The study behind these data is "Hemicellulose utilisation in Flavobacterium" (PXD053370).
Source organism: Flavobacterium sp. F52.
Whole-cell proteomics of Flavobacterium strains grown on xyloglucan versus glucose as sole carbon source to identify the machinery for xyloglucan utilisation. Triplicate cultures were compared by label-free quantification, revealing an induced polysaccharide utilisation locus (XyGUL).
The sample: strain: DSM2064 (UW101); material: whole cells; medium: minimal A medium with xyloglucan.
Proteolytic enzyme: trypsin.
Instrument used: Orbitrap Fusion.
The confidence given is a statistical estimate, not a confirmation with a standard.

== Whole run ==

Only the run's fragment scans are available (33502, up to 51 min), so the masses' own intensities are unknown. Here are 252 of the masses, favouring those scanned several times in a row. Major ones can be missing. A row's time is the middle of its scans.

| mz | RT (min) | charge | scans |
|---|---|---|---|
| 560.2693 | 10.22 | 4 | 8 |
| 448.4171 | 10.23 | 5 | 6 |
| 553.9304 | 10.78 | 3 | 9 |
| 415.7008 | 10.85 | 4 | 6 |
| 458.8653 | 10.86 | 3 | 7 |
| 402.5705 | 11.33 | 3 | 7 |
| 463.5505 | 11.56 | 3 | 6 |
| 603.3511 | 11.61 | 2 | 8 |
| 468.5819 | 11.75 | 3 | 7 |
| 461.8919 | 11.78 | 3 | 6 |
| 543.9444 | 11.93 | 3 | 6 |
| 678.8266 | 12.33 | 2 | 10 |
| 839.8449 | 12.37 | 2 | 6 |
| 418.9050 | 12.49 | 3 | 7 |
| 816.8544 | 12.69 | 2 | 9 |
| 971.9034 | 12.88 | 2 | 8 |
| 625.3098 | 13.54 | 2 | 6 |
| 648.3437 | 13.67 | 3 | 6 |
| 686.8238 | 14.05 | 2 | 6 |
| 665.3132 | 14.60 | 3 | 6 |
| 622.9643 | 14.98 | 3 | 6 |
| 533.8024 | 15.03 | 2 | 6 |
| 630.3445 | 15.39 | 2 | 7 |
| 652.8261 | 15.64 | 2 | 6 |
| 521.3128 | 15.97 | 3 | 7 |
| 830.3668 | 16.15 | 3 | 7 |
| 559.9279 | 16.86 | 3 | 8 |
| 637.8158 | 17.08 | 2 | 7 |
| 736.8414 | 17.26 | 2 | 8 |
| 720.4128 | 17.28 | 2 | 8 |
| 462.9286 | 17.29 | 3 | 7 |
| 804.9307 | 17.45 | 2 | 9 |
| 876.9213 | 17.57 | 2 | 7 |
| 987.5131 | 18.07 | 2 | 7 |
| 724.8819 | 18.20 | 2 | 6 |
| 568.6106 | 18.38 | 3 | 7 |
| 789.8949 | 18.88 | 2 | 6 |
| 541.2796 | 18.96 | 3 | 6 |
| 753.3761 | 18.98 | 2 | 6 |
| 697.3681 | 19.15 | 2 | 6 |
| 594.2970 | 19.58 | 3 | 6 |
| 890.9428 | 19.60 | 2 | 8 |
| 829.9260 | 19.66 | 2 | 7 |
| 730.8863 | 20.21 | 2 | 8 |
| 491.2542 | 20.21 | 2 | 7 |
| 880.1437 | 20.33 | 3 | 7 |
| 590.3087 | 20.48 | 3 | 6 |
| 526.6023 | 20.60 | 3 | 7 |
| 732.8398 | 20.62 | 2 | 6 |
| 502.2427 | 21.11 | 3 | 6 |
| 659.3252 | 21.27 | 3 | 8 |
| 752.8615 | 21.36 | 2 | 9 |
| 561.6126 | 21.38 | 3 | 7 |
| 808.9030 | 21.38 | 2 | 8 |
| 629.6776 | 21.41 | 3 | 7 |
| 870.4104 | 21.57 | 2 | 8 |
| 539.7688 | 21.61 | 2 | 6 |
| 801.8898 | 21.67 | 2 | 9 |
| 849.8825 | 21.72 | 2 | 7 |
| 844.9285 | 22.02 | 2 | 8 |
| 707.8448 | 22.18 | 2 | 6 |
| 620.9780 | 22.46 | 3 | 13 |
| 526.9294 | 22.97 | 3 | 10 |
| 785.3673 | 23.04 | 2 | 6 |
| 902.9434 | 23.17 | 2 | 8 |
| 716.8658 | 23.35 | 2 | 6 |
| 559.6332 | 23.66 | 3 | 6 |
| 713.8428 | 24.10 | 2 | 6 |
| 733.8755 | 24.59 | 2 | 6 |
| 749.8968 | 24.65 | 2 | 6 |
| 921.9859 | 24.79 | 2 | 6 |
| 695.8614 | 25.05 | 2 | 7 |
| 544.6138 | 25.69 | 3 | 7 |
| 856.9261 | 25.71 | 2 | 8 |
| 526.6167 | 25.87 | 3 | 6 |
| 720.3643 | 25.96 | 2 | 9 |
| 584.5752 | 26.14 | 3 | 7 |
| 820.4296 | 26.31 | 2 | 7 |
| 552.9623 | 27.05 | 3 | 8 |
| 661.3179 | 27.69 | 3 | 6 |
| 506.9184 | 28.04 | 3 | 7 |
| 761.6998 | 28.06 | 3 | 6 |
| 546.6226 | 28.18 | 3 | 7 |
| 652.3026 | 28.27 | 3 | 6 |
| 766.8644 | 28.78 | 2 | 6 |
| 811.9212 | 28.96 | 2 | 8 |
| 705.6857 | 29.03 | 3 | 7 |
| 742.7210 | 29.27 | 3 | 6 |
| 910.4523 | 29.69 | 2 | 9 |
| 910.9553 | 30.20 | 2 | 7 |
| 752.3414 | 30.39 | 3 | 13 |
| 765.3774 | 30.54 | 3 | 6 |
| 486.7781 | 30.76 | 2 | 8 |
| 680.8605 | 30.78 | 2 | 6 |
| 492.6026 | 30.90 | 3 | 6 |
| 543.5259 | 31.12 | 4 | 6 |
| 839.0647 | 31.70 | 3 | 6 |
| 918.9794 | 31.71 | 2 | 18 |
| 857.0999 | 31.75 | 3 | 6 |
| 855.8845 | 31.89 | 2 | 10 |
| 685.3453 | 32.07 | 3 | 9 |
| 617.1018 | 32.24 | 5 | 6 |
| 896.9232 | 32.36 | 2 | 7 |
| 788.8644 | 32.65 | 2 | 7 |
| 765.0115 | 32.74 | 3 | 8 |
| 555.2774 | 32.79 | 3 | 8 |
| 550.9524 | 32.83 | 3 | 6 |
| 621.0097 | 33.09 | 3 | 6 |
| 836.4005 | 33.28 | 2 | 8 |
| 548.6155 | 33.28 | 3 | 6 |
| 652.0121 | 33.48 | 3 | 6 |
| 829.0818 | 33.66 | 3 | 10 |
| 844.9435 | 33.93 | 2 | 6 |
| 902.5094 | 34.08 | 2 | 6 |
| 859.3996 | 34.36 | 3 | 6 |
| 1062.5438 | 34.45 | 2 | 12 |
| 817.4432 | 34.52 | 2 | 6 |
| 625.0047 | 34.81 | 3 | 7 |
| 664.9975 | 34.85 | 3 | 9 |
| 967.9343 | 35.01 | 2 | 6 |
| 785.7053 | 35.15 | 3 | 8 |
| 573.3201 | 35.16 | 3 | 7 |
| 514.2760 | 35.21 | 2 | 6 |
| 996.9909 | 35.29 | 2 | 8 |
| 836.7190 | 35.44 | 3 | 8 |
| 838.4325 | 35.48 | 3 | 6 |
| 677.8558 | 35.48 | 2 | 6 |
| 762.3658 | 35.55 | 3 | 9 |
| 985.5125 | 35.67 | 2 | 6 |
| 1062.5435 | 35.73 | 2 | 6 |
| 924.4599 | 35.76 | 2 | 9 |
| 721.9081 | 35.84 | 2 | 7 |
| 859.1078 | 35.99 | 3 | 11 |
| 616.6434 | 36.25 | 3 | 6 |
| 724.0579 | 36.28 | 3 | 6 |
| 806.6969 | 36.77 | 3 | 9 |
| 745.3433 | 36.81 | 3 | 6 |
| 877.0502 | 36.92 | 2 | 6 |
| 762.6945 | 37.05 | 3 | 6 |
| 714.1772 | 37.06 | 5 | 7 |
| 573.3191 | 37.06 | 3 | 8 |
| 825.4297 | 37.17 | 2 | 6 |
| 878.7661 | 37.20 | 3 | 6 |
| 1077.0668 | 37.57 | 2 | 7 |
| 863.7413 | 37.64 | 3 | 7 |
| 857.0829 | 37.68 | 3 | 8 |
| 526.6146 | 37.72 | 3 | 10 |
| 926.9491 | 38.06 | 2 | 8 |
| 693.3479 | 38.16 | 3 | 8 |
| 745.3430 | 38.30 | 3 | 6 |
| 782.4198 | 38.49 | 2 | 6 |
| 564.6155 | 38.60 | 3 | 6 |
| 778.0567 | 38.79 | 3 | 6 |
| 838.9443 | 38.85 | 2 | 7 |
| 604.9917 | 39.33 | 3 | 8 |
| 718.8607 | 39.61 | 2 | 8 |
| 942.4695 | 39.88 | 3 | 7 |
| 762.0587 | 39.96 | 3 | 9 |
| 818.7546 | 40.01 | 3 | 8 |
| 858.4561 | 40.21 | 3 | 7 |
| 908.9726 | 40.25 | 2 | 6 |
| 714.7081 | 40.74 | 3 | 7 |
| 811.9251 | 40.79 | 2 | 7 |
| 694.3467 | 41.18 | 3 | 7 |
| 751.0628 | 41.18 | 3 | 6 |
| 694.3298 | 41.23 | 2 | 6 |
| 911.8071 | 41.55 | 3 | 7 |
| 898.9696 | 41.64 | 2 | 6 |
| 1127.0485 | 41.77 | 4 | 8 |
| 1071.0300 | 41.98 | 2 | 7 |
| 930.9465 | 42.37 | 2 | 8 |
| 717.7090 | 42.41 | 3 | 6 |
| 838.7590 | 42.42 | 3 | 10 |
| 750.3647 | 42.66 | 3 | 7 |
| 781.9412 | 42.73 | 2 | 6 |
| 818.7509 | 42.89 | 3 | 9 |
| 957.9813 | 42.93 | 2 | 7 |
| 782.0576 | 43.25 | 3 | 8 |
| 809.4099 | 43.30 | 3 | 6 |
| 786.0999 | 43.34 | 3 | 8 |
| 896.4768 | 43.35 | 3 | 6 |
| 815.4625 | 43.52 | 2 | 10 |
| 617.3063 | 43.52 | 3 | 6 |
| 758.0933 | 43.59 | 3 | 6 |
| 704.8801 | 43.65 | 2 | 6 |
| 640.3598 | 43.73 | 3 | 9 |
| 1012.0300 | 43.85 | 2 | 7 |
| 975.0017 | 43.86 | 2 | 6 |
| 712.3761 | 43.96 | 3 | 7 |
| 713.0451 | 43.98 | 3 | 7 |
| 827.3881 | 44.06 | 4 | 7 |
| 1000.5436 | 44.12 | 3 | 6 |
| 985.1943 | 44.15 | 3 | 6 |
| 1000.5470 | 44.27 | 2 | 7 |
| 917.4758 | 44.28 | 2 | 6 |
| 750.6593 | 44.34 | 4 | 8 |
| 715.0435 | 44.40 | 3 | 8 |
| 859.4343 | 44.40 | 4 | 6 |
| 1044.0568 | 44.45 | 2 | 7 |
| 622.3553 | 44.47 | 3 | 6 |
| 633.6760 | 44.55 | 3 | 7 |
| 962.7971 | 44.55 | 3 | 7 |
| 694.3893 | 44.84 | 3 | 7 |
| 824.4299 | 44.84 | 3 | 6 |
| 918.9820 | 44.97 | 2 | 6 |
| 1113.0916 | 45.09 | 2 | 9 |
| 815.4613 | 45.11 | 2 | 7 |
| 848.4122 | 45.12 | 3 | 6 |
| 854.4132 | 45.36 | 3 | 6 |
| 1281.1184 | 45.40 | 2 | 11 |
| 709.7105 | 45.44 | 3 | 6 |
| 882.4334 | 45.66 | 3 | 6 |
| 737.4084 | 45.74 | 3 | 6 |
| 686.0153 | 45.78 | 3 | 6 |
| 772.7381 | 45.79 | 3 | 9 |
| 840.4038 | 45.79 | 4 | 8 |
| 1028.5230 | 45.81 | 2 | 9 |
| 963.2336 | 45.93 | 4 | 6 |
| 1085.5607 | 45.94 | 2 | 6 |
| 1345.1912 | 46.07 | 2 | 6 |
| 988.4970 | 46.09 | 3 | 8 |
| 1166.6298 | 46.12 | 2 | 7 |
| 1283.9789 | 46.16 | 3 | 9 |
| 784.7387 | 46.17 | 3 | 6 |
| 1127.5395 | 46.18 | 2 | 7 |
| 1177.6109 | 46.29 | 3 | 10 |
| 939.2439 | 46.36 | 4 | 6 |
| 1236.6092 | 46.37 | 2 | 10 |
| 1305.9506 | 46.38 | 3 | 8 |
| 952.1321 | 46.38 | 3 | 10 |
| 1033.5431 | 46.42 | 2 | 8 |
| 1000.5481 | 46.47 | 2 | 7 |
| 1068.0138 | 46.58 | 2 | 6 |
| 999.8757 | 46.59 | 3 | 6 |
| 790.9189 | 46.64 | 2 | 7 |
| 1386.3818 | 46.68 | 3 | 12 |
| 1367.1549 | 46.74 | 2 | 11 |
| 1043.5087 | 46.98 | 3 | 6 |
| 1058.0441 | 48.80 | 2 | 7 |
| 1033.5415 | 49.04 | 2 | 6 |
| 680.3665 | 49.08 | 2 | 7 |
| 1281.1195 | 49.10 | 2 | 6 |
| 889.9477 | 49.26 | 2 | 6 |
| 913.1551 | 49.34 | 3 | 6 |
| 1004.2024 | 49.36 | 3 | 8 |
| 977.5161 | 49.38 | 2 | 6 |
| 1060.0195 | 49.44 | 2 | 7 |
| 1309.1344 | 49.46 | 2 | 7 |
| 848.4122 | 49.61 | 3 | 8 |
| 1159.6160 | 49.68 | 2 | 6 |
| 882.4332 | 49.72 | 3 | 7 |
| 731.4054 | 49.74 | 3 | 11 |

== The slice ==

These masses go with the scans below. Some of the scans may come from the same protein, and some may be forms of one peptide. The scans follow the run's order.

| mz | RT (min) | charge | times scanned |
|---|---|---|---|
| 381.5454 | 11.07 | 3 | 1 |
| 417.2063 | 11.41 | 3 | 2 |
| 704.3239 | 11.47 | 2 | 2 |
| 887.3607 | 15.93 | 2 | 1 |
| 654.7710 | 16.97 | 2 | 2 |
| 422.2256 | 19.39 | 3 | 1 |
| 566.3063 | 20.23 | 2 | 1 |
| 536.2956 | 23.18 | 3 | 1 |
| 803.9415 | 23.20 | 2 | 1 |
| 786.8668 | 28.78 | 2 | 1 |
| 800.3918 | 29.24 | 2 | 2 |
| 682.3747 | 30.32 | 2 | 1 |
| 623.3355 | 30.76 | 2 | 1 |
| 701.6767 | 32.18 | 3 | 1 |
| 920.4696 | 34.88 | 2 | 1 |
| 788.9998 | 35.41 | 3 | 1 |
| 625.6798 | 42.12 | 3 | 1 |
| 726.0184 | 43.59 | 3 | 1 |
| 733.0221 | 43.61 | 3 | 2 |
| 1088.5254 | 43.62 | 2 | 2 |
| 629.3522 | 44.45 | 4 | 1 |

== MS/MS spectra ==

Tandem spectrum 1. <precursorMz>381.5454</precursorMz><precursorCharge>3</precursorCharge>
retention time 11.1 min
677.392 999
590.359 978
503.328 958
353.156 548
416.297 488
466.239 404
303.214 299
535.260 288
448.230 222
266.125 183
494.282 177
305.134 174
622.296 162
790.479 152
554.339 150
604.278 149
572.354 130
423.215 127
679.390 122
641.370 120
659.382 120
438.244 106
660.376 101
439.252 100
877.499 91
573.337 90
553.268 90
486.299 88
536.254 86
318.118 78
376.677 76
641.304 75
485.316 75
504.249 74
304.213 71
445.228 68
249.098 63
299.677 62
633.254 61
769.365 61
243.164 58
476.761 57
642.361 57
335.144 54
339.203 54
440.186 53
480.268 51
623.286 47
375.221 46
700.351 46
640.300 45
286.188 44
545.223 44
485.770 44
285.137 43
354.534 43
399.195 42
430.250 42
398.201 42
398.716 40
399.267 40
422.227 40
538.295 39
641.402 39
Top hit: HQSLSSSLKR
Match confidence: 99%
Matched peaks: {"243.164": "y4-H2O^2", "249.098": "b2-NH3", "266.125": "b2", "286.188": "y2-NH3", "303.214": "y2", "335.144": "b3-H2O", "339.203": "y6^2", "353.156": "b3", "399.267": "y3-NH3", "416.297": "y3", "430.250": "y8-H2O^2", "438.244": "a4", "439.252": "y8^2", "448.230": "b4-H2O", "466.239": "b4", "485.316": "y4-H2O", "486.299": "y4-NH3", "494.282": "y9-H2O^2", "503.328": "y4", "535.260": "b5-H2O", "536.254": "b5-NH3", "553.268": "b5", "572.354": "y5-H2O", "573.337": "y5-NH3", "590.359": "y5", "622.296": "b6-H2O", "623.286": "b6-NH3", "640.300": "b6", "659.382": "y6-H2O", "660.376": "y6-NH3", "677.392": "y6", "790.479": "y7", "877.499": "y8"}

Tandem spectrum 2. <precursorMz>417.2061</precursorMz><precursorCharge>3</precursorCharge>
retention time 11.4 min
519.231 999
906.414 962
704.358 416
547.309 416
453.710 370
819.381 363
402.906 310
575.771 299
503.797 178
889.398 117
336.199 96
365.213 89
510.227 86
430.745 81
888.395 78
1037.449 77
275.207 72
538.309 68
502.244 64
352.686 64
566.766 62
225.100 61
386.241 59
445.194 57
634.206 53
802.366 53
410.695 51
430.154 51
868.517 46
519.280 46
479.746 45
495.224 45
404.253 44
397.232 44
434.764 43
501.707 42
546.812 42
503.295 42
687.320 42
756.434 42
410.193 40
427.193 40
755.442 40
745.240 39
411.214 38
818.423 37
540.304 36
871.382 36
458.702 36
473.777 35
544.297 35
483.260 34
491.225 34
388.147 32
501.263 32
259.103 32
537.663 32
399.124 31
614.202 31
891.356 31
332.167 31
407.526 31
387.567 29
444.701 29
Top hit: VIMSDGQDEKK
Match confidence: 99%
Matched peaks: {"275.207": "y2", "352.686": "y6^2", "386.241": "y3-H2O", "388.147": "internal SDGQ", "404.253": "y3", "410.193": "y7^2", "430.154": "internal GQDE", "444.701": "y8-H2O^2", "445.194": "y8-NH3^2", "453.710": "y8^2", "501.263": "y4-H2O", "502.244": "y4-NH3", "510.227": "y9-H2O^2", "519.231": "y9^2", "519.280": "y4", "566.766": "y10-H2O^2", "575.771": "y10^2", "687.320": "y6-NH3", "704.358": "y6", "802.366": "y7-NH3", "819.381": "y7", "888.395": "y8-H2O", "889.398": "y8-NH3", "906.414": "y8", "1037.449": "y9"}

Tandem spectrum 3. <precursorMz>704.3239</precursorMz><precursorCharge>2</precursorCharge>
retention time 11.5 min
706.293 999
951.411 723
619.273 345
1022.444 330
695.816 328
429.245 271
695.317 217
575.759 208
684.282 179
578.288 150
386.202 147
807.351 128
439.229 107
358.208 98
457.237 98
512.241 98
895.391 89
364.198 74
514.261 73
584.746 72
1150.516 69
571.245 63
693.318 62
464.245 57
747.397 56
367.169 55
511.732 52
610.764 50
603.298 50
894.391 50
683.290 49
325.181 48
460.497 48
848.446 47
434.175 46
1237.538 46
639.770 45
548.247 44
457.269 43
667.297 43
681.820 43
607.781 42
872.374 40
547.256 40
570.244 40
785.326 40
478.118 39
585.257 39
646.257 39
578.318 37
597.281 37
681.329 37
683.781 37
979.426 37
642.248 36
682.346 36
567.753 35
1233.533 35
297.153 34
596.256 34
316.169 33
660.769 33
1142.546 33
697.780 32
Top hit: GLSGAAGSNDGGTSTR
Match confidence: 99%
Matched peaks: {"297.153": "b4-H2O", "358.208": "a5", "386.202": "b5", "429.245": "a6", "439.229": "b6-H2O", "457.237": "b6", "464.245": "y4", "511.732": "y11^2", "514.261": "b7", "547.256": "y12^2", "575.759": "y13^2", "578.288": "y6", "610.764": "y14-NH3^2", "619.273": "y14^2", "667.297": "y15-NH3^2", "693.318": "y7", "695.317": "precursor-H2O^2", "695.816": "precursor-NH3^2", "807.351": "y8", "894.391": "y9", "951.411": "y10", "1022.444": "y11", "1150.516": "y13", "1233.533": "b15", "1237.538": "y14"}

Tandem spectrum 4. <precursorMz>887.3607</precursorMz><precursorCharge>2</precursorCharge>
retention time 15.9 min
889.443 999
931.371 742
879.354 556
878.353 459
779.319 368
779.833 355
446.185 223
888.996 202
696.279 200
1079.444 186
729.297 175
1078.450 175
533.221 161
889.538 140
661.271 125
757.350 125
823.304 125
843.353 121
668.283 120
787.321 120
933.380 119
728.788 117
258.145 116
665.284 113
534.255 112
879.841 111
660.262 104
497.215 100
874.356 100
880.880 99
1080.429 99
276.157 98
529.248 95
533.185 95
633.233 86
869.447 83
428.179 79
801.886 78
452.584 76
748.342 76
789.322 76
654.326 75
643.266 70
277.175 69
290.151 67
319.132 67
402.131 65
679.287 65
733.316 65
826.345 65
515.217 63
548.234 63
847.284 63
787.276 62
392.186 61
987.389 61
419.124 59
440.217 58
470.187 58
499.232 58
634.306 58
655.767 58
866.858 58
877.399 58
Top hit: TDTQSYFGSGSDHDEK
Match confidence: 99%
Matched peaks: {"258.145": "y2-H2O", "276.157": "y2", "428.179": "b4-H2O", "446.185": "b4", "515.217": "b5-H2O", "533.221": "b5", "643.266": "y5", "655.767": "y12-H2O^2", "668.283": "a6", "696.279": "b6", "779.319": "y14^2", "787.321": "y7", "843.353": "b7", "874.356": "y8", "878.353": "precursor-H2O^2", "931.371": "y9", "987.389": "b9", "1078.450": "y10"}

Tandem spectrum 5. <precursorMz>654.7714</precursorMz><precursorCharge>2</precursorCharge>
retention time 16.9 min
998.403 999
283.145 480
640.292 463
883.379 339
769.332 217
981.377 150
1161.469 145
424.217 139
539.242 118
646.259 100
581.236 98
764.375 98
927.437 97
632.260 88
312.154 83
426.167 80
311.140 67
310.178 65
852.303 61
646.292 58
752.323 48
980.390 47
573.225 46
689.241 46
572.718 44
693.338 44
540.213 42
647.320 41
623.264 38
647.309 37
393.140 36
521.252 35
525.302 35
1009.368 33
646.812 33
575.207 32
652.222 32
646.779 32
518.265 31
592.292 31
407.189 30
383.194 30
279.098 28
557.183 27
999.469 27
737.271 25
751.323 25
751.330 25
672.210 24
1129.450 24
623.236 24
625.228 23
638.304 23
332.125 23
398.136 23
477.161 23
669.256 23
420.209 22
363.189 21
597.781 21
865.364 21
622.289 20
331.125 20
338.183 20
Top hit: FYDNETDNYK
Match confidence: 99%
Matched peaks: {"279.098": "internal YD", "283.145": "a2", "310.178": "y2", "311.140": "b2", "331.125": "internal TDN", "393.140": "internal YDN", "407.189": "y3-NH3", "424.217": "y3", "426.167": "b3", "539.242": "y4", "540.213": "b4", "572.718": "y9-NH3^2", "573.225": "y9-NH3^2 isotope", "581.236": "y9^2", "622.289": "y5-H2O", "623.264": "y5-NH3", "640.292": "y5", "646.259": "precursor-NH3^2", "652.222": "b5-NH3", "669.256": "b5", "751.323": "y6-H2O", "752.323": "y6-NH3", "769.332": "y6", "865.364": "y7-H2O", "883.379": "y7", "980.390": "y8-H2O", "981.377": "b8-H2O", "998.403": "y8", "1161.469": "y9"}

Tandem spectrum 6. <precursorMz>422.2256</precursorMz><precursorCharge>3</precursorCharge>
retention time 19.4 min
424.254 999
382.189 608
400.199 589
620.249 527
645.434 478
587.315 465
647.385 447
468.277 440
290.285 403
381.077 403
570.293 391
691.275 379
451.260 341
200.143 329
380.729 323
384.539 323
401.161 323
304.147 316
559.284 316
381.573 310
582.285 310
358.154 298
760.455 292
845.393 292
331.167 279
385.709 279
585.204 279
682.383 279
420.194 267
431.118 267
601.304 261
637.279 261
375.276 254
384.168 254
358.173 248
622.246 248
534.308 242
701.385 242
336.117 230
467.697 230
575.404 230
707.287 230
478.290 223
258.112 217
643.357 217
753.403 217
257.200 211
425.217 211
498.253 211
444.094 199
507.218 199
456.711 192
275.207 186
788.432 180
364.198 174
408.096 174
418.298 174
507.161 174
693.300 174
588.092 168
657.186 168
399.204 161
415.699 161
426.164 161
Top hit: GHYFDASLVKK
Match confidence: 90%
Matched peaks: {"275.207": "y2", "358.154": "b3", "380.729": "y7^2", "620.249": "b5", "645.434": "y6", "691.275": "b6", "760.455": "y7"}

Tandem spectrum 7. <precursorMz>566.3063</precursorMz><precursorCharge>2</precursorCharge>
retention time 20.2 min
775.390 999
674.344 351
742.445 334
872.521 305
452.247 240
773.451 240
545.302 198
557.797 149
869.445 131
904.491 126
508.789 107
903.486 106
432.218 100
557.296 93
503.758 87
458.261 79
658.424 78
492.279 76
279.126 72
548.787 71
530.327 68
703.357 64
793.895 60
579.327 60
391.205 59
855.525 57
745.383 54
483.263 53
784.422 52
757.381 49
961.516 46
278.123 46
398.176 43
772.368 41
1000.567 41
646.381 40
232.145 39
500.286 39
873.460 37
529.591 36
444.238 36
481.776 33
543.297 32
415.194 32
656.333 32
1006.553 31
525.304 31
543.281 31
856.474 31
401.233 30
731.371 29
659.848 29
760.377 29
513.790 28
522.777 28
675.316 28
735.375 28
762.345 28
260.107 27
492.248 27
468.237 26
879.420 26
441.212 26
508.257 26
Top hit: DLKTEIAEGR
Match confidence: 90%
Protein: DNA-binding transcriptional response regulator, NtrC family, contains REC, AAA-type ATPase, and a Fis-type DNA-binding domains (zraR_2, A0AAC9GIK6, Flavobacterium anhuiense)
Matched peaks: {"415.194": "y4-NH3", "432.218": "y4", "452.247": "y8^2", "458.261": "b4", "508.789": "y9^2", "545.302": "y5", "557.296": "precursor-H2O^2", "656.333": "y6-H2O", "674.344": "y6", "757.381": "y7-H2O", "775.390": "y7", "903.486": "y8"}

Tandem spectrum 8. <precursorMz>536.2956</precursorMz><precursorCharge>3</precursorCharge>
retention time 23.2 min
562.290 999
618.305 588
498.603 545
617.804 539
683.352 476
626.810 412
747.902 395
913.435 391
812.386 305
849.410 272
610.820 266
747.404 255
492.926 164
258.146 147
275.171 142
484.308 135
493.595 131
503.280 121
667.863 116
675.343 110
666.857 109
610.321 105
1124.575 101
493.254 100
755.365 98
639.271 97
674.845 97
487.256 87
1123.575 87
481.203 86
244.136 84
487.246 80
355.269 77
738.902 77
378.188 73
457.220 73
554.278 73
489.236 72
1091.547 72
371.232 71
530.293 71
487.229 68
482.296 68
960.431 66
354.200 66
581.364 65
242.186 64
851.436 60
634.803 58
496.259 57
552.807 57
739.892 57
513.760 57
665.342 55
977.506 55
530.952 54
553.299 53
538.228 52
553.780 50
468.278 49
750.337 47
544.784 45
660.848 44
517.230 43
Top hit: IKIEPITGHDLDQK
Match confidence: 99%
Matched peaks: {"242.186": "b2", "258.146": "y2-NH3", "275.171": "y2", "355.269": "b3", "378.188": "y6^2", "457.220": "y8^2", "468.278": "internal KIEP", "481.203": "internal HDLD", "484.308": "b4", "498.603": "y13^3", "503.280": "y4", "513.760": "y9^2", "530.293": "precursor-H2O^3", "552.807": "b10^2", "553.780": "y10-NH3^2", "562.290": "y10^2", "581.364": "b5", "617.804": "y11-H2O^2", "618.305": "y5", "626.810": "y11^2", "666.857": "b12^2", "674.845": "y12-NH3^2", "675.343": "y12-NH3^2 isotope", "683.352": "y12^2", "747.404": "y13^2", "747.902": "y13^2 isotope", "755.365": "y6", "812.386": "y7", "913.435": "y8", "1123.575": "y10", "1124.575": "y10 isotope"}

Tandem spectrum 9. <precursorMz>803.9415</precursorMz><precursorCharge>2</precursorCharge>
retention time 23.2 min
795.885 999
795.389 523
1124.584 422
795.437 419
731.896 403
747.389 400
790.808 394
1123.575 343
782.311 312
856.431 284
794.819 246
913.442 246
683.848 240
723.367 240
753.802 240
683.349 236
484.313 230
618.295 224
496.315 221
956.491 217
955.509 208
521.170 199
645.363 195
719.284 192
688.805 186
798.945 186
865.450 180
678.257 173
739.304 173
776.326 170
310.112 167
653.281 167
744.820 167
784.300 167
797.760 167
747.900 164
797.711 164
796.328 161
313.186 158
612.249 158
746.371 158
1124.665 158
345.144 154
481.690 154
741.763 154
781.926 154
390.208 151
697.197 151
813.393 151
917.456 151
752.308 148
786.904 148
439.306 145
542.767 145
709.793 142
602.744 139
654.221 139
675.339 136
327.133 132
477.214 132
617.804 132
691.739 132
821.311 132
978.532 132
The same neutral mass as scan 8, in a different charge state and at about the same time. Shared peaks include that scan's b4, y8, y10, y12^2 and y13^2.
Top hit: IKIEPITGHDLDQK
Match confidence: 90%
Matched peaks: {"484.313": "b4", "617.804": "y11-H2O^2", "618.295": "y11-NH3^2", "683.349": "y12^2", "683.848": "y12^2 isotope", "747.389": "y13^2", "795.437": "precursor-NH3^2", "913.442": "y8", "1123.575": "y10", "1124.584": "y10 isotope"}

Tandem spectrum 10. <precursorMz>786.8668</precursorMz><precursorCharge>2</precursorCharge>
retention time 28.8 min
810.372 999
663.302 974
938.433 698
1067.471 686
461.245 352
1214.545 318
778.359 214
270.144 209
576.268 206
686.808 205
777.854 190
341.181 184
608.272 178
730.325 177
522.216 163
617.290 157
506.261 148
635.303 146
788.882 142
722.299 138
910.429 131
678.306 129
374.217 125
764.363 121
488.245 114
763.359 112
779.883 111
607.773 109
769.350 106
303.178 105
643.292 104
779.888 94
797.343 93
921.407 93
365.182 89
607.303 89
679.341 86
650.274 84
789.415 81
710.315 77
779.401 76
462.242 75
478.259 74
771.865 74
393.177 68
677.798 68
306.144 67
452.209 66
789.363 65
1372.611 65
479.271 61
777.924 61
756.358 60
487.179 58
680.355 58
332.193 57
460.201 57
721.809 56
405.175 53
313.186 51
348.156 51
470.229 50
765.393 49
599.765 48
Top hit: ISSAFEQFSDSAQR
Match confidence: 99%
Protein: Acyl-[acyl-carrier-protein] desaturase (desA1, A0AAC9D149, Flavobacterium anhuiense)
Matched peaks: {"270.144": "b3-H2O", "303.178": "y2", "306.144": "internal SAF", "341.181": "b4-H2O", "348.156": "internal AFE", "374.217": "y3", "393.177": "internal SSAF", "405.175": "internal FEQ", "461.245": "y4", "488.245": "b5-H2O", "506.261": "b5", "576.268": "y5", "607.303": "a6", "607.773": "y10^2", "617.290": "b6-H2O", "635.303": "b6", "643.292": "y11^2", "663.302": "y6", "677.798": "y12-H2O^2", "686.808": "y12^2", "721.809": "y13-NH3^2", "730.325": "y13^2", "763.359": "b7", "777.854": "precursor-H2O^2", "778.359": "precursor-NH3^2", "810.372": "y7", "910.429": "b8", "921.407": "y8-NH3", "938.433": "y8", "1067.471": "y9", "1214.545": "y10", "1372.611": "y12"}

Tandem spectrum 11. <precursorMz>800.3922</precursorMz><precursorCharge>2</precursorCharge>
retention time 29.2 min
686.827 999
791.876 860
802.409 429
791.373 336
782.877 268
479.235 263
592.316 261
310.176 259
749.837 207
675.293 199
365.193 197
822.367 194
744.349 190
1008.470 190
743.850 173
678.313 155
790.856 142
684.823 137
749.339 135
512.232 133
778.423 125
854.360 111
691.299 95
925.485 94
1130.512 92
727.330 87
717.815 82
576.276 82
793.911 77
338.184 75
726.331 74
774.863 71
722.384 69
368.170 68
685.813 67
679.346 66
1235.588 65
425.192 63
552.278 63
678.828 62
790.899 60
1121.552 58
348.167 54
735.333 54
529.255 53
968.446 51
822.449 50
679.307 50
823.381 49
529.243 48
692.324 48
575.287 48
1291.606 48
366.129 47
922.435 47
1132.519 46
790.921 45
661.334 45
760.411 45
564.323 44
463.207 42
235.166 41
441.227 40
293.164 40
Top hit: LNHNLSVFYSDYK
Match confidence: 99%
Matched peaks: {"310.176": "y2", "348.167": "b3-NH3", "365.193": "b3", "366.129": "internal YSD", "479.235": "b4", "512.232": "y4", "552.278": "y9-H2O^2", "564.323": "a5", "575.287": "b5-NH3", "592.316": "b5", "661.334": "b6-H2O", "675.293": "y5", "678.313": "y11-NH3^2", "679.346": "b6", "686.827": "y11^2", "727.330": "b12^2", "735.333": "y12-NH3^2", "743.850": "y12^2", "744.349": "y12^2 isotope", "760.411": "b7-H2O", "778.423": "b7", "791.373": "precursor-H2O^2", "791.876": "precursor-NH3^2", "822.367": "y6", "925.485": "b8", "1008.470": "y8", "1121.552": "y9", "1235.588": "y10"}

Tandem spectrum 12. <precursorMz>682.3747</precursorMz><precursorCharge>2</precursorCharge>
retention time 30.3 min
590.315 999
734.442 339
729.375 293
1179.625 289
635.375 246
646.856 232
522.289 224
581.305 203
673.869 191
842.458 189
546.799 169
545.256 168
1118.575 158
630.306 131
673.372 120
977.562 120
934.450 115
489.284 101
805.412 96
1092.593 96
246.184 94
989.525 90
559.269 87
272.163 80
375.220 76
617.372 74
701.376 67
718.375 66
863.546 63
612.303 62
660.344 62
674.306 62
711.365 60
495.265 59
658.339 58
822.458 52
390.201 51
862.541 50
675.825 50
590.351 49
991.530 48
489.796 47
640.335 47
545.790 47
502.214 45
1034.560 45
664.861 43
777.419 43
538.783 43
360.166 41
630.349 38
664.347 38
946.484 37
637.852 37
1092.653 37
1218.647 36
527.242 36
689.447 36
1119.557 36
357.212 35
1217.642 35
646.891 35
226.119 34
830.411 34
Top hit: ALSDDKVLFEVK
Match confidence: 99%
Matched peaks: {"246.184": "y2", "272.163": "b3", "357.212": "y3-H2O", "375.220": "y3", "390.201": "internal LFE", "489.284": "y8^2", "495.265": "b9^2", "502.214": "b5", "522.289": "y4", "546.799": "y9^2", "581.305": "y10-H2O^2", "590.315": "y10^2", "612.303": "b6-H2O", "617.372": "y5-H2O", "630.306": "b6", "635.375": "y5", "637.852": "y11-H2O^2", "646.856": "y11^2", "673.372": "precursor-H2O^2", "673.869": "precursor-NH3^2", "701.376": "a7", "711.365": "b7-H2O", "729.375": "b7", "734.442": "y6", "842.458": "b8", "862.541": "y7", "977.562": "y8", "989.525": "b9", "1092.593": "y9", "1118.575": "b10", "1179.625": "y10", "1217.642": "b11", "1218.647": "b11 isotope"}

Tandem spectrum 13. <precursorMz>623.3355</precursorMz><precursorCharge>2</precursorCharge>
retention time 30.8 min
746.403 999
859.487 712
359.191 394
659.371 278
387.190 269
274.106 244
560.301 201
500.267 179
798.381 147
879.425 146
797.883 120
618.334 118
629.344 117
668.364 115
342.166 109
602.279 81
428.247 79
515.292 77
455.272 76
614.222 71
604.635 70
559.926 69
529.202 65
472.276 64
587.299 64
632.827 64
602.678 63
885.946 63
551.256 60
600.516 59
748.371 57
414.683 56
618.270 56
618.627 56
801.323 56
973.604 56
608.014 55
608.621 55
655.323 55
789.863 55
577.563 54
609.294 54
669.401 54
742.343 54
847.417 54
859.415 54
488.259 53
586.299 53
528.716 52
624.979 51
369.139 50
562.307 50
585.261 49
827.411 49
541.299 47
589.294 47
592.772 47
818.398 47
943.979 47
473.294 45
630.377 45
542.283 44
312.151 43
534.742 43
Top hit: TGDILSVEGGLGK
Match confidence: 90%
Matched peaks: {"274.106": "b3", "359.191": "a4", "387.190": "b4", "472.276": "a5", "500.267": "b5", "542.283": "y6-H2O", "560.301": "y6", "587.299": "b6", "659.371": "y7", "668.364": "b7-H2O", "746.403": "y8", "859.487": "y9"}

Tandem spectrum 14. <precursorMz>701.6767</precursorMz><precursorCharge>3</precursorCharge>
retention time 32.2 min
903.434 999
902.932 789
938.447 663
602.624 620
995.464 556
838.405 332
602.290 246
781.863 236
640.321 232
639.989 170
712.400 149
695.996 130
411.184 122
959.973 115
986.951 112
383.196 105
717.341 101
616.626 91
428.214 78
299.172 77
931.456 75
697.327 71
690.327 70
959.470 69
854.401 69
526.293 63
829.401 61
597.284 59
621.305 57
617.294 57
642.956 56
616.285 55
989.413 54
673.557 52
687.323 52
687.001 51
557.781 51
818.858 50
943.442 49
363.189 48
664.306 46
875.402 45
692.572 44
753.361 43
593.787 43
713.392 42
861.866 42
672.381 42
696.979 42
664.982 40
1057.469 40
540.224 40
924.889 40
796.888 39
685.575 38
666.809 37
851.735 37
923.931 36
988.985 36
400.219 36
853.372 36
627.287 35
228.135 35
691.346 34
Top hit: INAEIETFKTETESFSEK
Match confidence: 99%
Matched peaks: {"228.135": "b2", "299.172": "b3", "363.189": "y3", "400.219": "a4", "411.184": "b4-NH3", "428.214": "b4", "597.284": "y5", "602.290": "y15^3", "666.809": "y11^2", "695.996": "precursor-NH3^3", "717.341": "y12^2", "781.863": "y13^2", "829.401": "y14-H2O^2", "838.405": "y14^2", "902.932": "y15^2", "903.434": "y15^2 isotope", "938.447": "y16^2", "986.951": "y17-NH3^2", "995.464": "y17^2", "1057.469": "y9"}

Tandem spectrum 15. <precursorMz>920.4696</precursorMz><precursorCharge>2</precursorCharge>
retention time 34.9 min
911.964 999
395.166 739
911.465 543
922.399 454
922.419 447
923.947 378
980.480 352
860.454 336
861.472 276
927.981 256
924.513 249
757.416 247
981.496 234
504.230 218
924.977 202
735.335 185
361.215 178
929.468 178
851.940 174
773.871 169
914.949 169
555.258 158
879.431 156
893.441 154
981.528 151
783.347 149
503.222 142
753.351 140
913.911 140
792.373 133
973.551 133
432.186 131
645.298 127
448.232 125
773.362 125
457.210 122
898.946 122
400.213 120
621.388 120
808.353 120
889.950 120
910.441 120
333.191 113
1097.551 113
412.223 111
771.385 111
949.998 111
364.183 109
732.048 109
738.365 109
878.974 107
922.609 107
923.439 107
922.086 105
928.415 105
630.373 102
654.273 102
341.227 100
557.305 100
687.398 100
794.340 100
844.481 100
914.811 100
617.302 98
Top hit: HAADGTTVNLPTTLSWR
Match confidence: 90%
Matched peaks: {"395.166": "b4", "448.232": "y3", "654.273": "b7", "735.335": "b8-H2O", "753.351": "b8", "851.940": "y16^2", "860.454": "y7", "911.465": "precursor-H2O^2", "911.964": "precursor-NH3^2", "973.551": "y8", "980.480": "b10"}

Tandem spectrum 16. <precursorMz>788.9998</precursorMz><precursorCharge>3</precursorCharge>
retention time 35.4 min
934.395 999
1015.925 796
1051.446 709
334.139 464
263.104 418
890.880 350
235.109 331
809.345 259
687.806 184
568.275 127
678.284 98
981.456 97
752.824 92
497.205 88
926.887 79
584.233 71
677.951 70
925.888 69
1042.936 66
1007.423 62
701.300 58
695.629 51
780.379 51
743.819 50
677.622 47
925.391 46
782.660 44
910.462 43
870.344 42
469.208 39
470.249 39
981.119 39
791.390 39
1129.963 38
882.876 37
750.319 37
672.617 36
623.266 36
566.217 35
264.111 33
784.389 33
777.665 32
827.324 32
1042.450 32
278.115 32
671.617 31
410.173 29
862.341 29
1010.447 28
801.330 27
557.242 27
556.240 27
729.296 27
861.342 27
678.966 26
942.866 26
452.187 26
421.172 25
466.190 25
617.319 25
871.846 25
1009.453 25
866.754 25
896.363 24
Top hit: no confident match
Some peaks fit a peptide that may have been co-isolated: DFAYSYNEPMHNDYFWHK (3+), giving b2 263.104, b3 334.139, y3 470.249, b4 497.205, b5 584.233, y4 617.319, y5 780.379, b7 861.342, y7 1009.453

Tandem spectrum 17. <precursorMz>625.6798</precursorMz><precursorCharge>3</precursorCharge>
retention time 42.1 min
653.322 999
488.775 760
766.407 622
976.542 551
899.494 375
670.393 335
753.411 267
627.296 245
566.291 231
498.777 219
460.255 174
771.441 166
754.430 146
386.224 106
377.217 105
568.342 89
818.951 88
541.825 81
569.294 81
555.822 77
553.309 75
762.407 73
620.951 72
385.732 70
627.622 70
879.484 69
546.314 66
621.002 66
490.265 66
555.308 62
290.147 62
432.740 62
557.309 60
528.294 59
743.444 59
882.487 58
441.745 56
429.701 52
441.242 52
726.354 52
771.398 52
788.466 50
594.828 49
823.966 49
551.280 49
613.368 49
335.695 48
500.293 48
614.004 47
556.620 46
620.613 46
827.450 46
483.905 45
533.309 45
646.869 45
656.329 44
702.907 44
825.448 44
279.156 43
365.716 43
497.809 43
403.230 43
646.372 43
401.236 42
Top hit: KPSFPLTQPLLSYLDR
Match confidence: 99%
Matched peaks: {"279.156": "b5^2", "290.147": "y2", "335.695": "b6^2", "377.217": "b7-H2O^2", "386.224": "b7^2", "403.230": "y3", "441.242": "b8-H2O^2", "441.745": "b8-NH3^2", "460.255": "b4", "488.775": "y8^2", "490.265": "b9-NH3^2", "498.777": "b9^2", "546.314": "b10-H2O^2", "557.309": "b5", "566.291": "y4", "646.372": "b12-H2O^2", "646.869": "b12-NH3^2", "653.322": "y5", "670.393": "b6", "743.444": "a7", "766.407": "y6", "771.441": "b7", "825.448": "y14^2", "879.484": "y7", "899.494": "b8", "976.542": "y8"}

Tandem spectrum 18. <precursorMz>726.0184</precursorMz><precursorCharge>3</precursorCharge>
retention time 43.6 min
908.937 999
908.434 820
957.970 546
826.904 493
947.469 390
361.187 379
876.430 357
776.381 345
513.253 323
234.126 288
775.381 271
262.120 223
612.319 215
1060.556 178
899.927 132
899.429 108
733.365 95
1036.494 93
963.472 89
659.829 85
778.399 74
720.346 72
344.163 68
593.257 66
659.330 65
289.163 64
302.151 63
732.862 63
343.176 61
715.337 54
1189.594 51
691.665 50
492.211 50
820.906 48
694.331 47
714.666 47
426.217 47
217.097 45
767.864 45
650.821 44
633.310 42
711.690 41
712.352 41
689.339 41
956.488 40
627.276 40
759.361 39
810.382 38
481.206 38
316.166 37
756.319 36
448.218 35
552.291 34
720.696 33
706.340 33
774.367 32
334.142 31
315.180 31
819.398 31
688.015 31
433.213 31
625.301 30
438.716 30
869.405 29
Top hit: NFVYTSFQELATYVSHNR
Match confidence: 99%
Protein: Acyl-[acyl-carrier-protein] desaturase (desA1, A0AAC9D149, Flavobacterium anhuiense)
Matched peaks: {"234.126": "a2", "262.120": "b2", "289.163": "y2", "343.176": "b3-H2O", "344.163": "b3-NH3", "361.187": "b3", "426.217": "y3", "438.716": "y7^2", "492.211": "internal SFQE", "513.253": "y4", "612.319": "y5", "625.301": "b5", "650.821": "y11-NH3^2", "659.330": "y11^2", "659.829": "y11^2 isotope", "720.346": "precursor-NH3^3", "732.862": "y12^2", "733.365": "y12^2 isotope", "767.864": "y13-NH3^2", "775.381": "y6", "776.381": "y13^2", "826.904": "y14^2", "876.430": "y7", "899.429": "y15-H2O^2", "899.927": "y15-NH3^2", "908.434": "y15^2", "908.937": "y15^2 isotope", "947.469": "y8", "957.970": "y16^2", "1060.556": "y9", "1189.594": "y10"}

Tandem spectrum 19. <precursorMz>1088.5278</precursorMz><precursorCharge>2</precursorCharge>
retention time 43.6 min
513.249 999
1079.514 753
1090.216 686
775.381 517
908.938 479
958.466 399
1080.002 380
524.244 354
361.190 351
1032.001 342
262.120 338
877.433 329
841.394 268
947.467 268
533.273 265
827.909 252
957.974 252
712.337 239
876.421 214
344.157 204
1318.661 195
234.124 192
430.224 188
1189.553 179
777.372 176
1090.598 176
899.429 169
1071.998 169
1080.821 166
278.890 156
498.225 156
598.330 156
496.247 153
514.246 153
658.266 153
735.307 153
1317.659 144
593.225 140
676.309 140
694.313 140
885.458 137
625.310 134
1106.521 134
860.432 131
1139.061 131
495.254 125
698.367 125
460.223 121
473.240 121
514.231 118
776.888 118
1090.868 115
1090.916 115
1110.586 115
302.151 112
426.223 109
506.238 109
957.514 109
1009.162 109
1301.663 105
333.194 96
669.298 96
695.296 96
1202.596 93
Same neutral mass as scan 18, in a different charge state and at about the same time. Recurring here: that scan's b3, b5, y3, y4, y6, y7, y8 and y16^2.
Top hit: NFVYTSFQELATYVSHNR
Match confidence: 99%
Protein: Acyl-[acyl-carrier-protein] desaturase (desA1, A0AAC9D149, Flavobacterium anhuiense)
Matched peaks: {"234.124": "a2", "262.120": "b2", "333.194": "a3", "344.157": "b3-NH3", "361.190": "b3", "426.223": "y3", "506.238": "b4-H2O", "513.249": "y4", "524.244": "b4", "625.310": "b5", "694.313": "b6-H2O", "695.296": "b6-NH3", "712.337": "b6", "775.381": "y6", "841.394": "b7-H2O", "876.421": "y7", "899.429": "y15-H2O^2", "947.467": "y8", "957.974": "y16^2", "1079.514": "precursor-H2O^2", "1080.002": "precursor-NH3^2", "1317.659": "y11", "1318.661": "y11 isotope"}

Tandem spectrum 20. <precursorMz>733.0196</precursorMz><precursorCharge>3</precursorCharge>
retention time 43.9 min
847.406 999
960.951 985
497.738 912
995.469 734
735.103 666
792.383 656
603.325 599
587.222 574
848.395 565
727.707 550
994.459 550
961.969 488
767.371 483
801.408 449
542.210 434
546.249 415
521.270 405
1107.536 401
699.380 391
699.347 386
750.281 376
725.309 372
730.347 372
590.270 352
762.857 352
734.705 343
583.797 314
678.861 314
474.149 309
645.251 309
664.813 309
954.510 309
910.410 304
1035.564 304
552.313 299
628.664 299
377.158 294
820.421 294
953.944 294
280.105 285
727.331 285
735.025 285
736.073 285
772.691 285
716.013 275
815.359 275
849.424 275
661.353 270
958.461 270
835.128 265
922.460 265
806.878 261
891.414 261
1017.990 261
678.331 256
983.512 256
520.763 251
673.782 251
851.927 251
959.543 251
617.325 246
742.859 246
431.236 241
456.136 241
Top hit: no confident match

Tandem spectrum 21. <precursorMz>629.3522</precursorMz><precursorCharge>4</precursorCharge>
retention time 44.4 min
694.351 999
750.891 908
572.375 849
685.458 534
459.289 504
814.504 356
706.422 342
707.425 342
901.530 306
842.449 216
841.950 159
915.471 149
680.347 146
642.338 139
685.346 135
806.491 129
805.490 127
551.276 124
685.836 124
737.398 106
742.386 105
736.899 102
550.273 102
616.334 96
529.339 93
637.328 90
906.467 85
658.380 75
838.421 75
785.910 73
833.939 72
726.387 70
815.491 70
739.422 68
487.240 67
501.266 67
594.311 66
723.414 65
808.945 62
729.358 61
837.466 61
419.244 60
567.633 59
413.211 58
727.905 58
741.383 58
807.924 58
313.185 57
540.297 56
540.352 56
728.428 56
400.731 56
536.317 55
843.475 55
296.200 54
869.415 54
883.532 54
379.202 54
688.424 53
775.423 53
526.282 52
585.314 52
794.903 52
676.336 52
Top hit: NQGLHPKPIDSAELLSEIIAQIK
Match confidence: 99%
Matched peaks: {"313.185": "internal IAQ", "379.202": "b7-H2O^2", "413.211": "b4", "459.289": "y4", "550.273": "b5", "567.633": "b16^3", "572.375": "y5", "585.314": "b11-H2O^2", "594.311": "b11^2", "685.346": "b13-H2O^2", "685.458": "y6", "685.836": "b13-NH3^2", "694.351": "b13^2", "742.386": "b14-NH3^2", "750.891": "b14^2", "775.423": "b7", "814.504": "y7", "841.950": "b16-H2O^2", "842.449": "b16-NH3^2", "883.532": "y8-H2O", "901.530": "y8", "906.467": "b17-H2O^2", "915.471": "b17^2"}

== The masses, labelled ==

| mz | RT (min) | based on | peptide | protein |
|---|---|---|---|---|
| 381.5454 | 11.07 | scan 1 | HQSLSSSLKR | - |
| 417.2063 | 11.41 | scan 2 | VIMSDGQDEKK | - |
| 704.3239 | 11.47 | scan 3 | GLSGAAGSNDGGTSTR | - |
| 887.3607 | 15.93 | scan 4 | TDTQSYFGSGSDHDEK | - |
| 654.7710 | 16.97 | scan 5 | FYDNETDNYK | - |
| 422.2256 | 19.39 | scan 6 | GHYFDASLVKK | - |
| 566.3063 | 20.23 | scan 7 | DLKTEIAEGR | DNA-binding transcriptional response regulator, NtrC family, contains REC, AAA-type ATPase, and a Fis-type DNA-binding domains (A0AAC9GIK6) |
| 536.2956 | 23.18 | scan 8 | IKIEPITGHDLDQK | - |
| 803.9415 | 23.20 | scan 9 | IKIEPITGHDLDQK | - |
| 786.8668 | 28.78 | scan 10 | ISSAFEQFSDSAQR | desA1 |
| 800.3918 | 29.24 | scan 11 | LNHNLSVFYSDYK | - |
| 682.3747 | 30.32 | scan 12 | ALSDDKVLFEVK | - |
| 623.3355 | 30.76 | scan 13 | TGDILSVEGGLGK | - |
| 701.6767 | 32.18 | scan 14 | INAEIETFKTETESFSEK | - |
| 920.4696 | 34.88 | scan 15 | HAADGTTVNLPTTLSWR | - |
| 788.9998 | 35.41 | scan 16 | unlabelled | - |
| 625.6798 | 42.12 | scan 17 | KPSFPLTQPLLSYLDR | - |
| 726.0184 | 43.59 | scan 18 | NFVYTSFQELATYVSHNR | desA1 |
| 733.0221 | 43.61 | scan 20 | unlabelled | - |
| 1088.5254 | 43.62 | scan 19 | NFVYTSFQELATYVSHNR | desA1 |
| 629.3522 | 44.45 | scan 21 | NQGLHPKPIDSAELLSEIIAQIK | - |

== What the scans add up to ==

- Scans 10, 18 and 19: 2 peptides of Acyl-[acyl-carrier-protein] desaturase (desA1, A0AAC9D149, Flavobacterium anhuiense). These scans cover residues 159-176 and 248-261 of its 331 residues.